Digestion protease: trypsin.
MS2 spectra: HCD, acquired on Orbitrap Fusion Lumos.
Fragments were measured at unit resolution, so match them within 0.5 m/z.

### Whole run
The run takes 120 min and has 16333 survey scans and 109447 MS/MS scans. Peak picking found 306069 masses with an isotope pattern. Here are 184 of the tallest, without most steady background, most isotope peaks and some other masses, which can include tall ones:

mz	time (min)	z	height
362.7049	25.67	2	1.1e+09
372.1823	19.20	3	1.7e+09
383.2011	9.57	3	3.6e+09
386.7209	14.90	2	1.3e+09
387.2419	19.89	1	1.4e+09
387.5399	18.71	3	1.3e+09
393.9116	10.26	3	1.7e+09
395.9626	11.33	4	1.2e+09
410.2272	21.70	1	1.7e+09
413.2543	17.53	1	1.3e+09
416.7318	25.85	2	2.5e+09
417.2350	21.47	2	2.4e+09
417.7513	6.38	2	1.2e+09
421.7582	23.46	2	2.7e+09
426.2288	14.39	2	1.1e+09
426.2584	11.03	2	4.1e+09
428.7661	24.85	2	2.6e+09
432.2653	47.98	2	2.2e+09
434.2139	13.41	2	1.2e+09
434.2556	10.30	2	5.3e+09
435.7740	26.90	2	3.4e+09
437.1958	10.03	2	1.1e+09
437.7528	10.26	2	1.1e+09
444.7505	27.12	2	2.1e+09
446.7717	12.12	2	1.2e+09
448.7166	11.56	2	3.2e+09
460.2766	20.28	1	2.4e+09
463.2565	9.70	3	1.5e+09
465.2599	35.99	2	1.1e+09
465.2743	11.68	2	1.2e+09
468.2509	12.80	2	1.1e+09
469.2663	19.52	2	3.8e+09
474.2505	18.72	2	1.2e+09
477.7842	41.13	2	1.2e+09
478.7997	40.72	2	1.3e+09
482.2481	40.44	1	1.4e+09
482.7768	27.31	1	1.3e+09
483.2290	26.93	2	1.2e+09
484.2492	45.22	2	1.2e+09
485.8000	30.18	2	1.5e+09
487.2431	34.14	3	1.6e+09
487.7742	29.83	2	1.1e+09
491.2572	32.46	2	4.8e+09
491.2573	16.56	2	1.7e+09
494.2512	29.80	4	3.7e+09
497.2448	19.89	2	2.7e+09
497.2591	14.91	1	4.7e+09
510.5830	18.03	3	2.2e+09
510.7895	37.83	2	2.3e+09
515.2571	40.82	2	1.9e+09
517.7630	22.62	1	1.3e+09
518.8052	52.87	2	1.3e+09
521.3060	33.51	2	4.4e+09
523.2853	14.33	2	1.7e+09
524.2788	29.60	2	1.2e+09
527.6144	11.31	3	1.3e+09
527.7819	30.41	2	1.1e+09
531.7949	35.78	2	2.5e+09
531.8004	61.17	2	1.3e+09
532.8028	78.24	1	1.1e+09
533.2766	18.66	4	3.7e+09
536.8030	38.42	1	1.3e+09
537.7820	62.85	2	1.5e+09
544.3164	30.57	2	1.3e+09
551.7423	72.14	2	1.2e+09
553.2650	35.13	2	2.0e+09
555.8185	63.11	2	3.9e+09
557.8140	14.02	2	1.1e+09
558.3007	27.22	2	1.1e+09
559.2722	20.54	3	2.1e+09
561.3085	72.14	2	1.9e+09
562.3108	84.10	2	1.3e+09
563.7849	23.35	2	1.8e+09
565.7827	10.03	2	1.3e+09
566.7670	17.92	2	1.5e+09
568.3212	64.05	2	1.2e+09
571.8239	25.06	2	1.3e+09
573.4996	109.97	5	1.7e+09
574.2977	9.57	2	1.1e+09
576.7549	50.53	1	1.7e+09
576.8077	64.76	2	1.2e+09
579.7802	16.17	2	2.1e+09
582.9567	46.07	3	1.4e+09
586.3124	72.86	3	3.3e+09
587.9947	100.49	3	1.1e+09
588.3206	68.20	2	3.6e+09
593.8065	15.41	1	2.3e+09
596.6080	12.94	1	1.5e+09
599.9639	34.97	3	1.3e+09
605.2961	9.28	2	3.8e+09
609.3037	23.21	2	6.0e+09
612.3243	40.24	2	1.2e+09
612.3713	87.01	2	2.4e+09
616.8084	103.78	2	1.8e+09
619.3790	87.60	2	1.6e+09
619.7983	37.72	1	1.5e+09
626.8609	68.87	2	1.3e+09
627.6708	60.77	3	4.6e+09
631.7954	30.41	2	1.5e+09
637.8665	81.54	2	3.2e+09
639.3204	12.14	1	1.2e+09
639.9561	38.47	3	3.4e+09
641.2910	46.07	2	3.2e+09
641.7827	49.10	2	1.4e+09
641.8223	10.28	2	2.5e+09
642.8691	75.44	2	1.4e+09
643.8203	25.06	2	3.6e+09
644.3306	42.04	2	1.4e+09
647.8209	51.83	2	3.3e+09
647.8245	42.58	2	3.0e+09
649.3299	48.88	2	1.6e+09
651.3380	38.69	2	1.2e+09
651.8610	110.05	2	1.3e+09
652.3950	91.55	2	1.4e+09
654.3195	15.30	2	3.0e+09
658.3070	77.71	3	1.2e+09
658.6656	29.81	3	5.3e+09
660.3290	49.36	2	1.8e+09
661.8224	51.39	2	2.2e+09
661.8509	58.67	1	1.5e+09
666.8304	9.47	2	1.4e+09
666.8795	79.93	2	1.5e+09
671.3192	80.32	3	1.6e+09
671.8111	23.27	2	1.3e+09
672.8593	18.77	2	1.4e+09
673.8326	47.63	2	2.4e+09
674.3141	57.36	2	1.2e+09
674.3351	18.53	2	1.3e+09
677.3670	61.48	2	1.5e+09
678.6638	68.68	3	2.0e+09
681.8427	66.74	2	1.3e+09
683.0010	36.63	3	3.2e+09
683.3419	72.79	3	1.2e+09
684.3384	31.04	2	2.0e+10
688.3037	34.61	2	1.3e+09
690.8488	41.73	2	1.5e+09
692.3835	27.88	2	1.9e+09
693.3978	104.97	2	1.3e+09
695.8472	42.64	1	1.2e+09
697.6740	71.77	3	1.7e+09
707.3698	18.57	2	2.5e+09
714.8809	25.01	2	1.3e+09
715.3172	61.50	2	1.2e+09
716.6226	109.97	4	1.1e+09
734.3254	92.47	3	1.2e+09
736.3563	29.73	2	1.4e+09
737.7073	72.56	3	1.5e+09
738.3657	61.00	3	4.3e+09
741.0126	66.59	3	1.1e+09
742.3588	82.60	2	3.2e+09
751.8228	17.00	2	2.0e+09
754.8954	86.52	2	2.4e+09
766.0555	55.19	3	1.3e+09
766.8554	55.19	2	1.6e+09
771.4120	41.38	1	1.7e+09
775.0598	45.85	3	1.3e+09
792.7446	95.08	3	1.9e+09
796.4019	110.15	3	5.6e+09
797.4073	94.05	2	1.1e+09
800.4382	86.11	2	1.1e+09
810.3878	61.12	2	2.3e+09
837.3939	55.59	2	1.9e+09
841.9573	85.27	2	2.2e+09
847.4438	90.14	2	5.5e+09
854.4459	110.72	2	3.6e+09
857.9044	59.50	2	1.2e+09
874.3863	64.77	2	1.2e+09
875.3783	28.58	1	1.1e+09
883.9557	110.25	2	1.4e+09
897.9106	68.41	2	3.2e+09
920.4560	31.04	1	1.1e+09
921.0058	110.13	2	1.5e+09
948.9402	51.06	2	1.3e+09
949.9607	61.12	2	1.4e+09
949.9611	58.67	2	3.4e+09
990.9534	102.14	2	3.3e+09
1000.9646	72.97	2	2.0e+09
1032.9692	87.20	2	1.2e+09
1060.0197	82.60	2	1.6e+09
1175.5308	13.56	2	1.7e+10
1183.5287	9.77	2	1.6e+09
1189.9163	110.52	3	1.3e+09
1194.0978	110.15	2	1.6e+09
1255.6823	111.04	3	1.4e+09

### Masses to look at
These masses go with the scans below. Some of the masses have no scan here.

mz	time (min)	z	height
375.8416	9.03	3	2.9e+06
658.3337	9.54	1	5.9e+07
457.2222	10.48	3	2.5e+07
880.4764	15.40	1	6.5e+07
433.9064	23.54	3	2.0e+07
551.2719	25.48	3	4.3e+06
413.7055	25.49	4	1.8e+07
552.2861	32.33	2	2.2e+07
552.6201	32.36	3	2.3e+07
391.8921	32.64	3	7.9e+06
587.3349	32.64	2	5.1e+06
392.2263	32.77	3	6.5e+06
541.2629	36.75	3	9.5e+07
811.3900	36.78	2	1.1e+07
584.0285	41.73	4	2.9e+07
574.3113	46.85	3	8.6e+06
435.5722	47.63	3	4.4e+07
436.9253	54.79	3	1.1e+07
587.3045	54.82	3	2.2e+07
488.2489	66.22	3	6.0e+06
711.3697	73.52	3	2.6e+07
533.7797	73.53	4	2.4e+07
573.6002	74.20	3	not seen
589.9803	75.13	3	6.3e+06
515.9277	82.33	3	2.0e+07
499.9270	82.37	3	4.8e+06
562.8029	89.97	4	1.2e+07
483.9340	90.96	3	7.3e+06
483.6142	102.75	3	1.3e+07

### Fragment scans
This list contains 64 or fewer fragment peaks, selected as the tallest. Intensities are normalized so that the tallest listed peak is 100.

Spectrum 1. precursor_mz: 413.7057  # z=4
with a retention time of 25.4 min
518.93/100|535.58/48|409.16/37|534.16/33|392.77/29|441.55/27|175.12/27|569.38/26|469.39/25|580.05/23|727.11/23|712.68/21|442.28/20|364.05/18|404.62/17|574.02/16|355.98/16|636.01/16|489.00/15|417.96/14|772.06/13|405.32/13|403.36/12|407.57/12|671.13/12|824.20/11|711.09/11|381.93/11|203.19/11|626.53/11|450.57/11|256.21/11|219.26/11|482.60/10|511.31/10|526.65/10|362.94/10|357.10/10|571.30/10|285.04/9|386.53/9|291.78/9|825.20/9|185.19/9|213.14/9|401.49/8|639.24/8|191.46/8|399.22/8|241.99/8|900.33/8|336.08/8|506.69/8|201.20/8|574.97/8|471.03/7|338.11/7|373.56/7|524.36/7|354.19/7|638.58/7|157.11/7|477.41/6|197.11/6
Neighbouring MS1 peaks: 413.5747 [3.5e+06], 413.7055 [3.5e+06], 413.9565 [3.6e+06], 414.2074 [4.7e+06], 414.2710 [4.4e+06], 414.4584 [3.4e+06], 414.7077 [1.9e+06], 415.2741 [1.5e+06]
Assignment: PFHEAGIQTHMLDR, secure
Matched peaks: 175.12 y1, 534.16 y4, 671.13 y5, 336.08 y5++, 900.33 y7, 450.57 y7++, 535.58 y9++, 571.30 y10++, 636.01 y11++, 518.93 y13+++, 381.93 b3, 511.31 b4, 256.21 b4++, 291.78 b5++, 639.24 b6, 373.56 b10+++, 157.11 y1-H2O, 364.05 b3-H2O, 354.19 a3, 409.16 p-H2O++++

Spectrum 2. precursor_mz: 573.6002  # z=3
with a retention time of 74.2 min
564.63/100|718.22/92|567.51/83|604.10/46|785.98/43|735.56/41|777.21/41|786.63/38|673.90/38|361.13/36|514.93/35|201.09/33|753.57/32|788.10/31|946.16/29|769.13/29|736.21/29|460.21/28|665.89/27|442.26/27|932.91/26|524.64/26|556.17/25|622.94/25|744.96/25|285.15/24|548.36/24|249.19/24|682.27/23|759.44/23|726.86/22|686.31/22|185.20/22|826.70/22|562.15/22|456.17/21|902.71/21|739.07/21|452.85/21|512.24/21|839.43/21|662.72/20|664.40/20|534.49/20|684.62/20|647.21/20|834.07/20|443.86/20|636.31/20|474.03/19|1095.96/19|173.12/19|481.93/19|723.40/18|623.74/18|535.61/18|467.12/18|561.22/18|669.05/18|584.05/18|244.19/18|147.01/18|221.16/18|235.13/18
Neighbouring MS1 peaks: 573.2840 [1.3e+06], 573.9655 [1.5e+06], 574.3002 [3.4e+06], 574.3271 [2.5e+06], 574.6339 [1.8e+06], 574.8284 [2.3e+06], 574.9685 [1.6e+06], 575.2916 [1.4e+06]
Assignment: FTFHGDC[Nethylmaleimide]YYVLTK, secure
Matched peaks: 147.01 y1, 361.13 y3, 460.21 y4, 622.94 y5, 735.56 y11++, 524.64 y12+++, 467.12 b7++, 548.36 b8++, 514.93 b4-H2O, 785.98 y12++ or y6, 567.51 p-H2O+++

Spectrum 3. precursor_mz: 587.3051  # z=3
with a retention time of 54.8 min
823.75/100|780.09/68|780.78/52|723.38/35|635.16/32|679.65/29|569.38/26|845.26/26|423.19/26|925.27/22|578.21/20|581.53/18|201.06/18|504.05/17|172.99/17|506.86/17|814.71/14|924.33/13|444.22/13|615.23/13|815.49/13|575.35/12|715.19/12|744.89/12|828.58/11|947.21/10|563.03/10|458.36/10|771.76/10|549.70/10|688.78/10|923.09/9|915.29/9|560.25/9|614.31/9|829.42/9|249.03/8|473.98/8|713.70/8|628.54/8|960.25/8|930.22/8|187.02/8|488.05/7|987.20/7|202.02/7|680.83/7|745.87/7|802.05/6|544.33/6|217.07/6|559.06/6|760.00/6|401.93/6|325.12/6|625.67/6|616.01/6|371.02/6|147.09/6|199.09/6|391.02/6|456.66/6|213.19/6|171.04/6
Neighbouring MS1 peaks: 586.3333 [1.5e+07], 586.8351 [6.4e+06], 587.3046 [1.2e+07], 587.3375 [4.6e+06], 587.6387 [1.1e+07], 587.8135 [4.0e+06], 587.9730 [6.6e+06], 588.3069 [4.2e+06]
Assignment: LSNSEDRIPLMISER, secure
Matched peaks: 391.02 y3, 504.05 y4, 635.16 y5, 845.26 y7, 423.19 y7++, 615.23 y10++, 679.65 y11++, 723.38 y12++, 780.09 y13++, 823.75 y14++, 201.06 b2, 802.05 b7, 915.29 b8, 458.36 b8++, 506.86 b9++, 563.03 b10++, 172.99 a2, 581.53 p-H2O+++

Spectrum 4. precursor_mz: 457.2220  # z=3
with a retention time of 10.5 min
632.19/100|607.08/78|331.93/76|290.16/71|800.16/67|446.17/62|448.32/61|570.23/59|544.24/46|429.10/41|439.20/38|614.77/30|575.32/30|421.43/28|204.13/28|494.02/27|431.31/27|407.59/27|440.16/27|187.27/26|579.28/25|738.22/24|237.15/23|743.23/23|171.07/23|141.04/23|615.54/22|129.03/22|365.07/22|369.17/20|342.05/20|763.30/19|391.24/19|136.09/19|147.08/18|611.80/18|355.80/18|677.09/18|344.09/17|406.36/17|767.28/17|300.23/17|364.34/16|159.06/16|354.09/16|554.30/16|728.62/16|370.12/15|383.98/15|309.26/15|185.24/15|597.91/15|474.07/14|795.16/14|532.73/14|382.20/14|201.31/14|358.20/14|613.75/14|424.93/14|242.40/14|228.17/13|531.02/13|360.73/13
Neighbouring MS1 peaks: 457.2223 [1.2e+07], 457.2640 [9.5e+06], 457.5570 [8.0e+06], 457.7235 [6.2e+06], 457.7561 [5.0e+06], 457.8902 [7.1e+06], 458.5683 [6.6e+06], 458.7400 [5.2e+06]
Assignment: GEVHALMGENGAGK, secure
Matched peaks: 147.08 y1, 204.13 y2, 331.93 y4, 446.17 y5, 632.19 y7, 763.30 y8, 382.20 y8++, 439.20 y9++, 474.07 y10++, 494.02 b5, 607.08 b6, 738.22 b7, 795.16 b8, 159.06 a2

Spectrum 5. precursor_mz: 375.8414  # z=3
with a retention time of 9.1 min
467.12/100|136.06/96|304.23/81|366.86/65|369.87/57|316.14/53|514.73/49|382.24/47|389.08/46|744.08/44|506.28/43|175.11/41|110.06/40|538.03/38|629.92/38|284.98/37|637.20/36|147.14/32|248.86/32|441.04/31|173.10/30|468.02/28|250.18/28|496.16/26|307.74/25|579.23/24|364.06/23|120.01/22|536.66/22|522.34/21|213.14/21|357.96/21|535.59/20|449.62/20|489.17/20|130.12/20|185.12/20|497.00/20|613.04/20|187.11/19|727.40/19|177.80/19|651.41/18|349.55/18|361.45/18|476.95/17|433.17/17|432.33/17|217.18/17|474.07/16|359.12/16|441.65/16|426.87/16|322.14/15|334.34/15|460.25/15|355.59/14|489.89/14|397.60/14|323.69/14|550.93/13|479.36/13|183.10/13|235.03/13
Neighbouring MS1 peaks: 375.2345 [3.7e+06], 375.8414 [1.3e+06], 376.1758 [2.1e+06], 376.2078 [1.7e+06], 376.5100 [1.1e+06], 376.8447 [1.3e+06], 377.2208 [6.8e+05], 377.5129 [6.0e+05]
Assignment: unassigned

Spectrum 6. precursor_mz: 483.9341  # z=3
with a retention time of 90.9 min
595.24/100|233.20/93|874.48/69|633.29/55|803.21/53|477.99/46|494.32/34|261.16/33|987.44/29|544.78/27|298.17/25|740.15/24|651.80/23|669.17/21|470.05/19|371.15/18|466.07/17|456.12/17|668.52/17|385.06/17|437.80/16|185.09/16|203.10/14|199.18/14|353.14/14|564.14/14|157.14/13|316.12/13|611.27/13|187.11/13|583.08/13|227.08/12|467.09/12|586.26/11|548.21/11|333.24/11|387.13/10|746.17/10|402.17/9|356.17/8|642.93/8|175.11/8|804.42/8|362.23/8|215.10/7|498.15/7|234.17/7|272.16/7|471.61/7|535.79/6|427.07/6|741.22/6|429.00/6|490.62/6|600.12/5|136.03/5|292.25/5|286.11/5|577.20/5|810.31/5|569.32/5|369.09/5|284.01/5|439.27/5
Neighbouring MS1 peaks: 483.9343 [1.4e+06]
Assignment: FLTTLAGYIHWK, secure
Matched peaks: 333.24 y2, 470.05 y3, 583.08 y4, 746.17 y5, 803.21 y6, 402.17 y6++, 874.48 y7, 437.80 y7++, 987.44 y8, 494.32 y8++, 544.78 y9++, 595.24 y10++, 651.80 y11++, 261.16 b2, 362.23 b3, 353.14 b7++, 490.62 b9++, 316.12 y2-NH3, 535.79 y9-H2O++, 586.26 y10-H2O++, 233.20 a2, 477.99 p-H2O+++, 136.03 Imm-Y

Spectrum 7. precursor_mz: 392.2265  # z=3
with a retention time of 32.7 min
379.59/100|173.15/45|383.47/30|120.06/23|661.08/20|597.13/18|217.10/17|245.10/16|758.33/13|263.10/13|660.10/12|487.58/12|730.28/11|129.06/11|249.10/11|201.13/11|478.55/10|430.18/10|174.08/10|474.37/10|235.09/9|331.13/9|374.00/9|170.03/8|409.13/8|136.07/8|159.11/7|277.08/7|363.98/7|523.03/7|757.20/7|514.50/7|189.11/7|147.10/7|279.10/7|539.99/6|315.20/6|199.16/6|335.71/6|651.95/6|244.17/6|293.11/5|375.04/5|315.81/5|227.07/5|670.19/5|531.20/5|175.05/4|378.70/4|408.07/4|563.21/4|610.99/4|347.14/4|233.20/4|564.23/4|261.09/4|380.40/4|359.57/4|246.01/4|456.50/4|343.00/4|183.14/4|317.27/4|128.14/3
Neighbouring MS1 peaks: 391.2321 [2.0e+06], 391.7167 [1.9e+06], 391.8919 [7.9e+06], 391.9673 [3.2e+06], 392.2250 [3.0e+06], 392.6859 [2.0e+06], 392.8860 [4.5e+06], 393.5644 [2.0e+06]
Assignment: SIDTPPFIRK isolated at M+1, secure
Matched peaks: 147.10 y1, 563.21 y4, 331.13 y5++, 430.18 y7++, 487.58 y8++, 201.13 b2, 758.33 b7, 129.06 y1-H2O, 173.15 a2, 379.59 b7++ or y6++, 120.06 Imm-F

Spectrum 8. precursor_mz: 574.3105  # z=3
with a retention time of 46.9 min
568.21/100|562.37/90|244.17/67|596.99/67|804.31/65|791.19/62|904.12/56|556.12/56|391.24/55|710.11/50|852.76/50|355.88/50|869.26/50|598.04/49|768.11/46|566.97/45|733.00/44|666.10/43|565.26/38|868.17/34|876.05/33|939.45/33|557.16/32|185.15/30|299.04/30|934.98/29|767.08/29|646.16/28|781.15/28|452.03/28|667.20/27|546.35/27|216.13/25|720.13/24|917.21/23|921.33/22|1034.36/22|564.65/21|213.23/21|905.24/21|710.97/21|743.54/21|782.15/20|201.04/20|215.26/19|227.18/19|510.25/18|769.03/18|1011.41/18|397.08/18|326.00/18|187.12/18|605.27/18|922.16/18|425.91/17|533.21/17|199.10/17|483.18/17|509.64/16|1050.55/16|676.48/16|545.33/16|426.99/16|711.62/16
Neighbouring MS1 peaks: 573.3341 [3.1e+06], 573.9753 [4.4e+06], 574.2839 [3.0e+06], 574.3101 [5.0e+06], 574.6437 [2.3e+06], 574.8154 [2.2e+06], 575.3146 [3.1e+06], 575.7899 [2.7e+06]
Assignment: RVNINIAATTVDNYR isolated at M+1, secure
Matched peaks: 452.03 y3, 566.97 y4, 666.10 y5, 767.08 y6, 868.17 y7, 939.45 y8, 562.37 y10++, 733.00 y13++, 483.18 b4, 596.99 b5, 299.04 b5++, 710.11 b6, 781.15 b7, 391.24 b7++, 710.97 b6 isotope

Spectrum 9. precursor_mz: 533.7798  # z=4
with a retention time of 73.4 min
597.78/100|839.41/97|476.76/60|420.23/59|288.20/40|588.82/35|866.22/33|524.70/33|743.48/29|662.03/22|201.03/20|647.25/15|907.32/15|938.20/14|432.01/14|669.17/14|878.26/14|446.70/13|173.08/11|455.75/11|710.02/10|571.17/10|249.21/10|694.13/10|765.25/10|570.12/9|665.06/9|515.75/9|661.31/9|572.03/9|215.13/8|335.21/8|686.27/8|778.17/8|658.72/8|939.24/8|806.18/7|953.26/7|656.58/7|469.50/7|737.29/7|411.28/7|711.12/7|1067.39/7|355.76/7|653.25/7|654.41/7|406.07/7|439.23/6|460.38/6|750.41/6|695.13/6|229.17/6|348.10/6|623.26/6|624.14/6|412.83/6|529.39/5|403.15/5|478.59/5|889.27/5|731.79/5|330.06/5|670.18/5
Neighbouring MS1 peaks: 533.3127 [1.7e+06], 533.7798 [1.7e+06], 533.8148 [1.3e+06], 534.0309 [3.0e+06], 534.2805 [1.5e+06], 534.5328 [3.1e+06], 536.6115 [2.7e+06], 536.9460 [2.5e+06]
Assignment: GTLHVSDEVEIIGIHEDIR, secure
Matched peaks: 288.20 y2, 403.15 y3, 669.17 y5, 335.21 y5++, 839.41 y7, 476.76 y8++, 597.78 y10++, 432.01 y11+++, 658.72 y17+++, 710.02 b7, 938.20 b9, 1067.39 b10, 765.25 y6-NH3, 588.82 y10-H2O++, 420.23 b8++ or y7++, 647.25 y11++ or b12++, 529.39 p-H2O++++, 670.18 y5 isotope, 939.24 b9 isotope

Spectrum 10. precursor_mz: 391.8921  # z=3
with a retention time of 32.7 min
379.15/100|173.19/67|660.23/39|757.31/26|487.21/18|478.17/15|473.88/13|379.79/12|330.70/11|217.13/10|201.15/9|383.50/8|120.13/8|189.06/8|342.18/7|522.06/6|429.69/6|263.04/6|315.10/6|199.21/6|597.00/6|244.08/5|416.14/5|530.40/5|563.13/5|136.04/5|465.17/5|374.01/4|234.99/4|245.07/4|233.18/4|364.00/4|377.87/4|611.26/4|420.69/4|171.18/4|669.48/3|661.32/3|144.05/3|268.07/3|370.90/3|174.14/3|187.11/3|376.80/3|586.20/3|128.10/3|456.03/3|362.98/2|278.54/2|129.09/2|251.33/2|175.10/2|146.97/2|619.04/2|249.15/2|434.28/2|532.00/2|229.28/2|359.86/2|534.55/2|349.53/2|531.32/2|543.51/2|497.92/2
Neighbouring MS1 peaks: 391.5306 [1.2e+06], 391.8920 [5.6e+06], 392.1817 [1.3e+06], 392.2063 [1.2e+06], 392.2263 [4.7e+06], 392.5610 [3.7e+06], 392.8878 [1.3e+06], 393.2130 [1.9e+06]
Assignment: SIDTPPFIRK, secure
Matched peaks: 146.97 y1, 416.14 y3, 563.13 y4, 660.23 y5, 330.70 y5++, 757.31 y6, 379.15 y6++, 487.21 y8++, 201.15 b2, 611.26 b6, 379.79 b7++, 478.17 y8-H2O++, 173.19 a2, 661.32 y5 isotope

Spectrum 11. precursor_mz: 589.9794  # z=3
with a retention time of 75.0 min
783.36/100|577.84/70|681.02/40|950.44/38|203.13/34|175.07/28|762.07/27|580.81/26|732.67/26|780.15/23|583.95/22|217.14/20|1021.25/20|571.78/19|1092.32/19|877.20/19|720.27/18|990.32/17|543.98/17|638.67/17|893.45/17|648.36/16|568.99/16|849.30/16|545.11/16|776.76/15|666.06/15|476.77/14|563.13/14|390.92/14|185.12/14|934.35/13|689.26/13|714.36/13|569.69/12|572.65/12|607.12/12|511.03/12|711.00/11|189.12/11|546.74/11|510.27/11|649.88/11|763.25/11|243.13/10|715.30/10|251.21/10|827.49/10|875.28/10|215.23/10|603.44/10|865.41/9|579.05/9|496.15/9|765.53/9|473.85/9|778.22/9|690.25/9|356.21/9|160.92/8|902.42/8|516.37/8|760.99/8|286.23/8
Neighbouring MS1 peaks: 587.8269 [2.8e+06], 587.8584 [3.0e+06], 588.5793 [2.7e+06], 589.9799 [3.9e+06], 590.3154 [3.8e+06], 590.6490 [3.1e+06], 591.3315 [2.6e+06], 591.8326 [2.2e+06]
Assignment: TTTSTALAAGLVSFYHK, secure
Matched peaks: 681.02 y5, 780.15 y6, 893.45 y7, 950.44 y8, 1021.25 y9, 511.03 y9++, 1092.32 y10, 546.74 y10++, 603.44 y11++, 638.67 y12++, 689.26 y13++, 732.67 y14++, 783.36 y15++, 203.13 b2, 390.92 b4, 563.13 b6, 875.28 b10 or y7-H2O, 583.95 p-H2O+++

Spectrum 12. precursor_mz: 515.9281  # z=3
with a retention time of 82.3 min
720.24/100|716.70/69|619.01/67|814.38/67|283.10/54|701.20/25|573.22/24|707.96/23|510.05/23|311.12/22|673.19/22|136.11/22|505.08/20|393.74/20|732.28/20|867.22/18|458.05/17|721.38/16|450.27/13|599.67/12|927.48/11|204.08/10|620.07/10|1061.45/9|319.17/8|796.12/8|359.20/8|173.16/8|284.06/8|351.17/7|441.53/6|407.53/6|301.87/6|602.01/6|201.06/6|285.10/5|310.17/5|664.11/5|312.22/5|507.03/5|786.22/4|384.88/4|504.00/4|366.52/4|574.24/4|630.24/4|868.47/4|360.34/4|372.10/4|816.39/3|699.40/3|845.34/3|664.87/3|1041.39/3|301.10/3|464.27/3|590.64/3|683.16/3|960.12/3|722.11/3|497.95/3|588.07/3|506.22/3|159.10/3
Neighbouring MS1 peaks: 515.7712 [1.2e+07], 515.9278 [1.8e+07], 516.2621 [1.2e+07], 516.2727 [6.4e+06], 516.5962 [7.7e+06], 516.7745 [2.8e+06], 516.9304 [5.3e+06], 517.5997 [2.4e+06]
Assignment: LSFHTDLLNWDGK, secure
Matched peaks: 204.08 y2, 319.17 y3, 505.08 y4, 619.01 y5, 310.17 y5++, 732.28 y6, 366.52 y6++, 845.34 y7, 1061.45 y9, 599.67 y10++, 673.19 y11++, 716.70 y12++, 201.06 b2, 701.20 b6, 351.17 b6++, 814.38 b7, 927.48 b8, 464.27 b8++, 1041.39 b9, 707.96 y12-H2O++, 173.16 a2, 510.05 p-H2O+++, 159.10 Imm-W, 506.22 y4 isotope, 620.07 y5 isotope

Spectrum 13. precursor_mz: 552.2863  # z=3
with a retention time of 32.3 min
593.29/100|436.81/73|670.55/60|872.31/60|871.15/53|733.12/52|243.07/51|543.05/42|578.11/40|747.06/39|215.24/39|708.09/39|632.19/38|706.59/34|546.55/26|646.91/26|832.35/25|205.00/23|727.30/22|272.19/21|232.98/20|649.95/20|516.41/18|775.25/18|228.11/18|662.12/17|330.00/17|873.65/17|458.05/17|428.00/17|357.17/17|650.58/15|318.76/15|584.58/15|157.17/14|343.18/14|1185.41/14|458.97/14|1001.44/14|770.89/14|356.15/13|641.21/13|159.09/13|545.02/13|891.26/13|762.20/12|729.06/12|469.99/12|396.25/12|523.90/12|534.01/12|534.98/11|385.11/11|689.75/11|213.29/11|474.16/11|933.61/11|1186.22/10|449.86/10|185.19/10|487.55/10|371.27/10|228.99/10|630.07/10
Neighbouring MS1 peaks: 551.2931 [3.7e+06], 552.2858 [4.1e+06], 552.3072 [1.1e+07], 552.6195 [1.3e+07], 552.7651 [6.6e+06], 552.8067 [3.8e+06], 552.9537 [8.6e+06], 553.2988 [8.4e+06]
Assignment: IEINPSEPQYVHTK, secure
Matched peaks: 385.11 y3, 775.25 y6, 872.31 y7, 436.81 y7++, 1001.44 y8, 545.02 y9++, 1185.41 y10, 593.29 y10++, 650.58 y11++, 706.59 y12++, 243.07 b2, 356.15 b3, 469.99 b4, 215.24 a2, 546.55 p-H2O+++, 1186.22 y10 isotope

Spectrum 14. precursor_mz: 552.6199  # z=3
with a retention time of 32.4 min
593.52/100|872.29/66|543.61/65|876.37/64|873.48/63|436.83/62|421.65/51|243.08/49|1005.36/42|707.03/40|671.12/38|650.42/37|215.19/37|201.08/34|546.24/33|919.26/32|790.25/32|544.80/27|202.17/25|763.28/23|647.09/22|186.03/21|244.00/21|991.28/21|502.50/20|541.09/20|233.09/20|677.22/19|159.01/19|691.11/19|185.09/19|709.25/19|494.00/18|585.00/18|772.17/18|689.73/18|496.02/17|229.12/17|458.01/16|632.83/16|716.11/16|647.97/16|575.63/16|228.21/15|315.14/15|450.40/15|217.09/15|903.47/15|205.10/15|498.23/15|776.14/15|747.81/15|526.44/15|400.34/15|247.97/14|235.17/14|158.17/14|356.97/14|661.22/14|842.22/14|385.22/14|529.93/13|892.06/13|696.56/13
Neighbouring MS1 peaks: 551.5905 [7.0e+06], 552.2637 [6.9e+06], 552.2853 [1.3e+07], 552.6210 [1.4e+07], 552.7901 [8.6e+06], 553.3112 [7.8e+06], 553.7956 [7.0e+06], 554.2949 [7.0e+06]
Assignment: IEINPSEPQYVHTK isolated at M+1, secure
Matched peaks: 247.97 y2, 385.22 y3, 647.09 y5, 872.29 y7, 436.83 y7++, 593.52 y10++, 650.42 y11++, 707.03 y12++, 243.08 b2, 215.19 a2, 546.24 p-H2O+++

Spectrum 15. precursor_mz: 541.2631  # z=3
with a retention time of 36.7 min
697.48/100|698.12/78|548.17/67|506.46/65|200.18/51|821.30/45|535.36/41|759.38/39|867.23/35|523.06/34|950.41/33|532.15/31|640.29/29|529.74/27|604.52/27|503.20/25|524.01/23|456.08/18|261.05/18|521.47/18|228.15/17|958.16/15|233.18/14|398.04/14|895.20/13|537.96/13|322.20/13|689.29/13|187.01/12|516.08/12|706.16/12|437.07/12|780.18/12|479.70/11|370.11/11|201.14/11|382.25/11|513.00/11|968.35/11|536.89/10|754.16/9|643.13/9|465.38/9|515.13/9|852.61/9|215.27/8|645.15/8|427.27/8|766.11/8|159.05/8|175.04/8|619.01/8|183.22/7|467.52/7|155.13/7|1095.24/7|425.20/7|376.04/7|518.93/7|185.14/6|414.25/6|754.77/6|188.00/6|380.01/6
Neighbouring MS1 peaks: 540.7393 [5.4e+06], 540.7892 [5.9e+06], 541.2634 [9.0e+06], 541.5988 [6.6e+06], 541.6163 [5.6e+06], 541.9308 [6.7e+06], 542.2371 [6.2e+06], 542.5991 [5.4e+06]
Assignment: NLDAIHDTVHEMAR, secure
Matched peaks: 175.04 y1, 506.46 y4, 643.13 y5, 322.20 y5++, 479.70 y8++, 548.17 y9++, 640.29 y11++, 698.12 y12++, 754.77 y13++, 228.15 b2, 414.25 b4, 200.18 a2, 535.36 p-H2O+++

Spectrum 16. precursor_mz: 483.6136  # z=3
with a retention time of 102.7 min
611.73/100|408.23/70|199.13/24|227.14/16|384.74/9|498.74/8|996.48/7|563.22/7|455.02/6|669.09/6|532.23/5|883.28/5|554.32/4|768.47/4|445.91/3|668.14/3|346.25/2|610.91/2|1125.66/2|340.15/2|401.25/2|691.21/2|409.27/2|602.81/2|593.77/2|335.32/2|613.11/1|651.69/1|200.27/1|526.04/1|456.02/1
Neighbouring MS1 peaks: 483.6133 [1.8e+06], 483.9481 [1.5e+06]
Assignment: ILPELDVHMLLR, secure
Matched peaks: 401.25 y3, 532.23 y4, 768.47 y6, 384.74 y6++, 883.28 y7, 996.48 y8, 498.74 y8++, 1125.66 y9, 563.22 y9++, 611.73 y10++, 408.23 y10+++, 668.14 y11++, 445.91 y11+++, 227.14 b2, 554.32 y9-H2O++, 199.13 a2

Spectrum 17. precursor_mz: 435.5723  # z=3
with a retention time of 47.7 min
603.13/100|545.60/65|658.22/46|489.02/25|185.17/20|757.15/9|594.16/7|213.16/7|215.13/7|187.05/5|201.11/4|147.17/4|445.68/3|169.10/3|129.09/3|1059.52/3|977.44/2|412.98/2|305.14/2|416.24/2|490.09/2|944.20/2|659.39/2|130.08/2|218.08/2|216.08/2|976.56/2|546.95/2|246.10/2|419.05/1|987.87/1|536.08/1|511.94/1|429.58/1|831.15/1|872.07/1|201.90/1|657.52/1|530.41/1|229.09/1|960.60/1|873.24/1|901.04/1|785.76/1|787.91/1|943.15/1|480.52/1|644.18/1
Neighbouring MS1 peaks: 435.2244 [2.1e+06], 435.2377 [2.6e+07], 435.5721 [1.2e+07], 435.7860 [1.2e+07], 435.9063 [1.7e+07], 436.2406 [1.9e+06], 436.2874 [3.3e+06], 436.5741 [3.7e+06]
Assignment: unknown

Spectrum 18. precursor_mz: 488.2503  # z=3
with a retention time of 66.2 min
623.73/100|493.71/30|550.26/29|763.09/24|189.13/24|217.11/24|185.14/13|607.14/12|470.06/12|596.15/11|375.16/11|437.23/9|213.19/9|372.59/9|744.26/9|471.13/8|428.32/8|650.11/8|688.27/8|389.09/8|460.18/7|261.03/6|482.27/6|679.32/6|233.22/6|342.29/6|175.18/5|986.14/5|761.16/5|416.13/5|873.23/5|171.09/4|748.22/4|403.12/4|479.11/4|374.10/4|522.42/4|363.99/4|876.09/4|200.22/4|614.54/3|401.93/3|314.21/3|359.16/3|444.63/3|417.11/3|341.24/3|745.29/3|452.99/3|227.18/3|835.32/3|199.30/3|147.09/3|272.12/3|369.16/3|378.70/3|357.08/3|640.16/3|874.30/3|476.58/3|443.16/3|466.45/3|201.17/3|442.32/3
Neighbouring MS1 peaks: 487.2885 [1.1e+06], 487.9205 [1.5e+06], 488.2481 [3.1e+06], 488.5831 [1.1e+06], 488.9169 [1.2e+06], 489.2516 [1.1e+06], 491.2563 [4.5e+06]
Assignment: SEFLLEHGFIDR, secure
Matched peaks: 175.18 y1, 403.12 y3, 550.26 y4, 607.14 y5, 744.26 y6, 372.59 y6++, 873.23 y7, 437.23 y7++, 493.71 y8++, 623.73 y10++, 688.27 y11++, 217.11 b2, 363.99 b3, 272.12 y2-H2O, 189.13 a2, 428.32 y7-H2O++ or b7++, 745.29 y6 isotope, 874.30 y7 isotope

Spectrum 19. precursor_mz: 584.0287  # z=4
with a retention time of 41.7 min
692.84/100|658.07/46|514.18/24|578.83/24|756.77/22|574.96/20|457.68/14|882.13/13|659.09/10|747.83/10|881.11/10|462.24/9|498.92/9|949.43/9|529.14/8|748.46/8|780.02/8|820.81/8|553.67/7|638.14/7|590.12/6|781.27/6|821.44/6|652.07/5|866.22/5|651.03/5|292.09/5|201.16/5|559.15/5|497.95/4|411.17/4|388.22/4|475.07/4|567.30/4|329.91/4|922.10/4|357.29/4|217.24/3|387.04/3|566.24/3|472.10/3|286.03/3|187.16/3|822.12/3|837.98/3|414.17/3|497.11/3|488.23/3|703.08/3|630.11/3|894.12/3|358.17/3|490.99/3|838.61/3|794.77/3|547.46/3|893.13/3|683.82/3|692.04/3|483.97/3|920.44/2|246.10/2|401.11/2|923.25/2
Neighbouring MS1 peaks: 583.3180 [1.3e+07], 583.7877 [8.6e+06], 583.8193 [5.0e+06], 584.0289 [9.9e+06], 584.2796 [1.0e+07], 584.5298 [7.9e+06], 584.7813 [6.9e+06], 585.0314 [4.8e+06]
Assignment: REDAGEYQC[Nethylmaleimide]EISNPVSVRR, secure
Matched peaks: 457.68 y8++, 514.18 y9++, 578.83 y10++, 692.84 y11++, 462.24 y11+++, 756.77 y12++, 838.61 y13++, 286.03 b2, 401.11 b3, 472.10 b4, 529.14 b5, 658.07 b6, 821.44 b7, 949.43 b8, 747.83 y12-H2O++, 659.09 b6 isotope

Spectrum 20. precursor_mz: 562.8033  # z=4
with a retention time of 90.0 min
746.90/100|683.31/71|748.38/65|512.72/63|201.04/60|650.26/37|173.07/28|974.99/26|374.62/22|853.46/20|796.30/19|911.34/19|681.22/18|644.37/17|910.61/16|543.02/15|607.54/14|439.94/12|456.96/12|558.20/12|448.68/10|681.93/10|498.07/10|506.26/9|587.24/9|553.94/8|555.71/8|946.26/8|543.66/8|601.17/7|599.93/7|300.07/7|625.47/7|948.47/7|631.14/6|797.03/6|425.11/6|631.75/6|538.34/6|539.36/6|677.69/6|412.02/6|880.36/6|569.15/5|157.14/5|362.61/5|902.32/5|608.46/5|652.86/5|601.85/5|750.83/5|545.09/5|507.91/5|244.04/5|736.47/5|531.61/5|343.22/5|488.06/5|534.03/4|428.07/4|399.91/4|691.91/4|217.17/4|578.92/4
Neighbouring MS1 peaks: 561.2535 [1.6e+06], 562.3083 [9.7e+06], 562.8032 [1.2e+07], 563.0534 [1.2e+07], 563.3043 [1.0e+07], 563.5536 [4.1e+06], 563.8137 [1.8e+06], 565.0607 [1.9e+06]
Assignment: AEVGADNVMYIHTVPILHLR, secure
Matched peaks: 425.11 y3, 538.34 y4, 748.38 y6, 374.62 y6++, 948.47 y8, 599.93 y10++, 681.22 y11++, 746.90 y12++, 796.30 y13++, 853.46 y14++, 911.34 y15++, 974.99 y17++, 683.31 y18+++, 201.04 b2, 300.07 b3, 428.07 b5, 543.02 b6, 750.83 b14++, 173.07 a2, 558.20 p-H2O++++

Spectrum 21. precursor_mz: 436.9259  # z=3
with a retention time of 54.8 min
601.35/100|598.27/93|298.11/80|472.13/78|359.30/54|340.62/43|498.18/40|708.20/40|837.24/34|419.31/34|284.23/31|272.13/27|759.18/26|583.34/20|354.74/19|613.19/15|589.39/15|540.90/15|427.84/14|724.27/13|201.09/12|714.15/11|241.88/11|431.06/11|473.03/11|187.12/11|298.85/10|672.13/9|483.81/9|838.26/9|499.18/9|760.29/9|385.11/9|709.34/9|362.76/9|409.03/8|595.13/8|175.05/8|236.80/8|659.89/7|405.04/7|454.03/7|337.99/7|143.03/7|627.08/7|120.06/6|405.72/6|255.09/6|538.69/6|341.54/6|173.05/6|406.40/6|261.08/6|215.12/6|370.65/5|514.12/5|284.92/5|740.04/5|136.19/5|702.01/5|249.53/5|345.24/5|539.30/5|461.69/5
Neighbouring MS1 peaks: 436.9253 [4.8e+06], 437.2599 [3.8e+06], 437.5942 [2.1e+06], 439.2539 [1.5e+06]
Assignment: IDRLPLELSPR, probable or IDRLPIELSPR, outside chance
Matched peaks for the leading candidate: 175.05 y1, 272.13 y2, 359.30 y3, 472.13 y4, 601.35 y5, 714.15 y6, 406.40 y7++, 540.90 y9++, 598.27 y10++, 385.11 b3, 498.18 b4, 249.53 b4++, 595.13 b5, 298.11 b5++, 708.20 b6, 354.74 b6++, 837.24 b7, 419.31 b7++, 255.09 y2-NH3, 589.39 y10-H2O++, 201.09 a2, 431.06 p-H2O+++, 473.03 y4 isotope, 499.18 b4 isotope, 709.34 b6 isotope, 838.26 b7 isotope

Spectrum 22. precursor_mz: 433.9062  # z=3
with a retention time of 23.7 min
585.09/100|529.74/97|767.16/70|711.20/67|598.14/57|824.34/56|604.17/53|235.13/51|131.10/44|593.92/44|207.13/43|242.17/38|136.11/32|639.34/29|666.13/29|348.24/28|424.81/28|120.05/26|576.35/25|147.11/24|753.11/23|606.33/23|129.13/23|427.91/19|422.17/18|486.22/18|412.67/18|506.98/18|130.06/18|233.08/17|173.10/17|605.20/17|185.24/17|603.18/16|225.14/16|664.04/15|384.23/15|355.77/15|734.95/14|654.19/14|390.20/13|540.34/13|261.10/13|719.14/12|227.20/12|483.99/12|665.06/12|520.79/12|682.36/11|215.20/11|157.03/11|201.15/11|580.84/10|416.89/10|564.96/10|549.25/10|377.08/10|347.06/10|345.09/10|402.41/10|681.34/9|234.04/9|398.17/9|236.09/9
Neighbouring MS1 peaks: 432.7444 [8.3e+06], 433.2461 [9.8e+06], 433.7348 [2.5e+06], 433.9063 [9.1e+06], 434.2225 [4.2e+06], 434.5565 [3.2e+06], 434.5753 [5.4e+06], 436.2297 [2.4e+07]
Assignment: LQSFIINHAEK, secure
Matched peaks: 147.11 y1, 347.06 y3, 483.99 y4, 598.14 y5, 711.20 y6, 824.34 y7, 412.67 y7++, 486.22 y8++, 529.74 y9++, 593.92 y10++, 242.17 b2, 427.91 p-H2O+++, 120.05 Imm-F

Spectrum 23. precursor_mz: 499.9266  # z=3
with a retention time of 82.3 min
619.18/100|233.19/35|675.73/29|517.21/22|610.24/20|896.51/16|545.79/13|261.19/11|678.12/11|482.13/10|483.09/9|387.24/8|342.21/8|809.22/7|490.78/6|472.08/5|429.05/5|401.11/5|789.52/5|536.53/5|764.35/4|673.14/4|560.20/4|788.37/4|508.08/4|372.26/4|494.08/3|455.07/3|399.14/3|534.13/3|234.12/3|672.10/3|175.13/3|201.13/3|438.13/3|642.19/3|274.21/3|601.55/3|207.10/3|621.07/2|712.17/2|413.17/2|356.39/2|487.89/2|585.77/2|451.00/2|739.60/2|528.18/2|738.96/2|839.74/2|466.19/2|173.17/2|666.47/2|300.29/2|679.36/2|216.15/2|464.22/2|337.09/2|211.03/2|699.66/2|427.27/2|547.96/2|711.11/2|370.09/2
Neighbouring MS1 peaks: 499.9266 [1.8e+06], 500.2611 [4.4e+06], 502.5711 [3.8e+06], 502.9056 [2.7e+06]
Assignment: FLFGHSMGSFIVR, secure
Matched peaks: 175.13 y1, 274.21 y2, 387.24 y3, 678.12 y6, 896.51 y8, 545.79 y10++, 619.18 y11++, 675.73 y12++, 261.19 b2, 610.24 y11-H2O++, 233.19 a2, 517.21 y9++ or y4-NH3

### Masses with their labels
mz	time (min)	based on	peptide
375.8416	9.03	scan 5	no label
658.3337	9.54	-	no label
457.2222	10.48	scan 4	GEVHALMGENGAGK
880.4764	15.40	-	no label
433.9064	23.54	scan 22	LQSFIINHAEK
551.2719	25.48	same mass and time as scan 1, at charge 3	PFHEAGIQTHMLDR
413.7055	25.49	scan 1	PFHEAGIQTHMLDR
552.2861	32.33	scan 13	IEINPSEPQYVHTK
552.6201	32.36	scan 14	IEINPSEPQYVHTK isolated at M+1
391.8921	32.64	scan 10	SIDTPPFIRK
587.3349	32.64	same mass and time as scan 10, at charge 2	SIDTPPFIRK
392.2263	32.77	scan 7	SIDTPPFIRK isolated at M+1
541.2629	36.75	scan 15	NLDAIHDTVHEMAR
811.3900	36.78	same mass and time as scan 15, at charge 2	NLDAIHDTVHEMAR
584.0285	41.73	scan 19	REDAGEYQC[Nethylmaleimide]EISNPVSVRR
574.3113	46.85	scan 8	RVNINIAATTVDNYR isolated at M+1
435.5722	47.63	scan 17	no label
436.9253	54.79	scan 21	IDRLPLELSPR
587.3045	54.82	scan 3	LSNSEDRIPLMISER
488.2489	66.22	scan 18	SEFLLEHGFIDR
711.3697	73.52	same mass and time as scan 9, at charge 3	GTLHVSDEVEIIGIHEDIR
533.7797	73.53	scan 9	GTLHVSDEVEIIGIHEDIR
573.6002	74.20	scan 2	FTFHGDC[Nethylmaleimide]YYVLTK
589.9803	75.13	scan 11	TTTSTALAAGLVSFYHK
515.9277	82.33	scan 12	LSFHTDLLNWDGK
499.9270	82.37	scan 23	FLFGHSMGSFIVR
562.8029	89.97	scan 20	AEVGADNVMYIHTVPILHLR
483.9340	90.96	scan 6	FLTTLAGYIHWK
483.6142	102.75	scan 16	ILPELDVHMLLR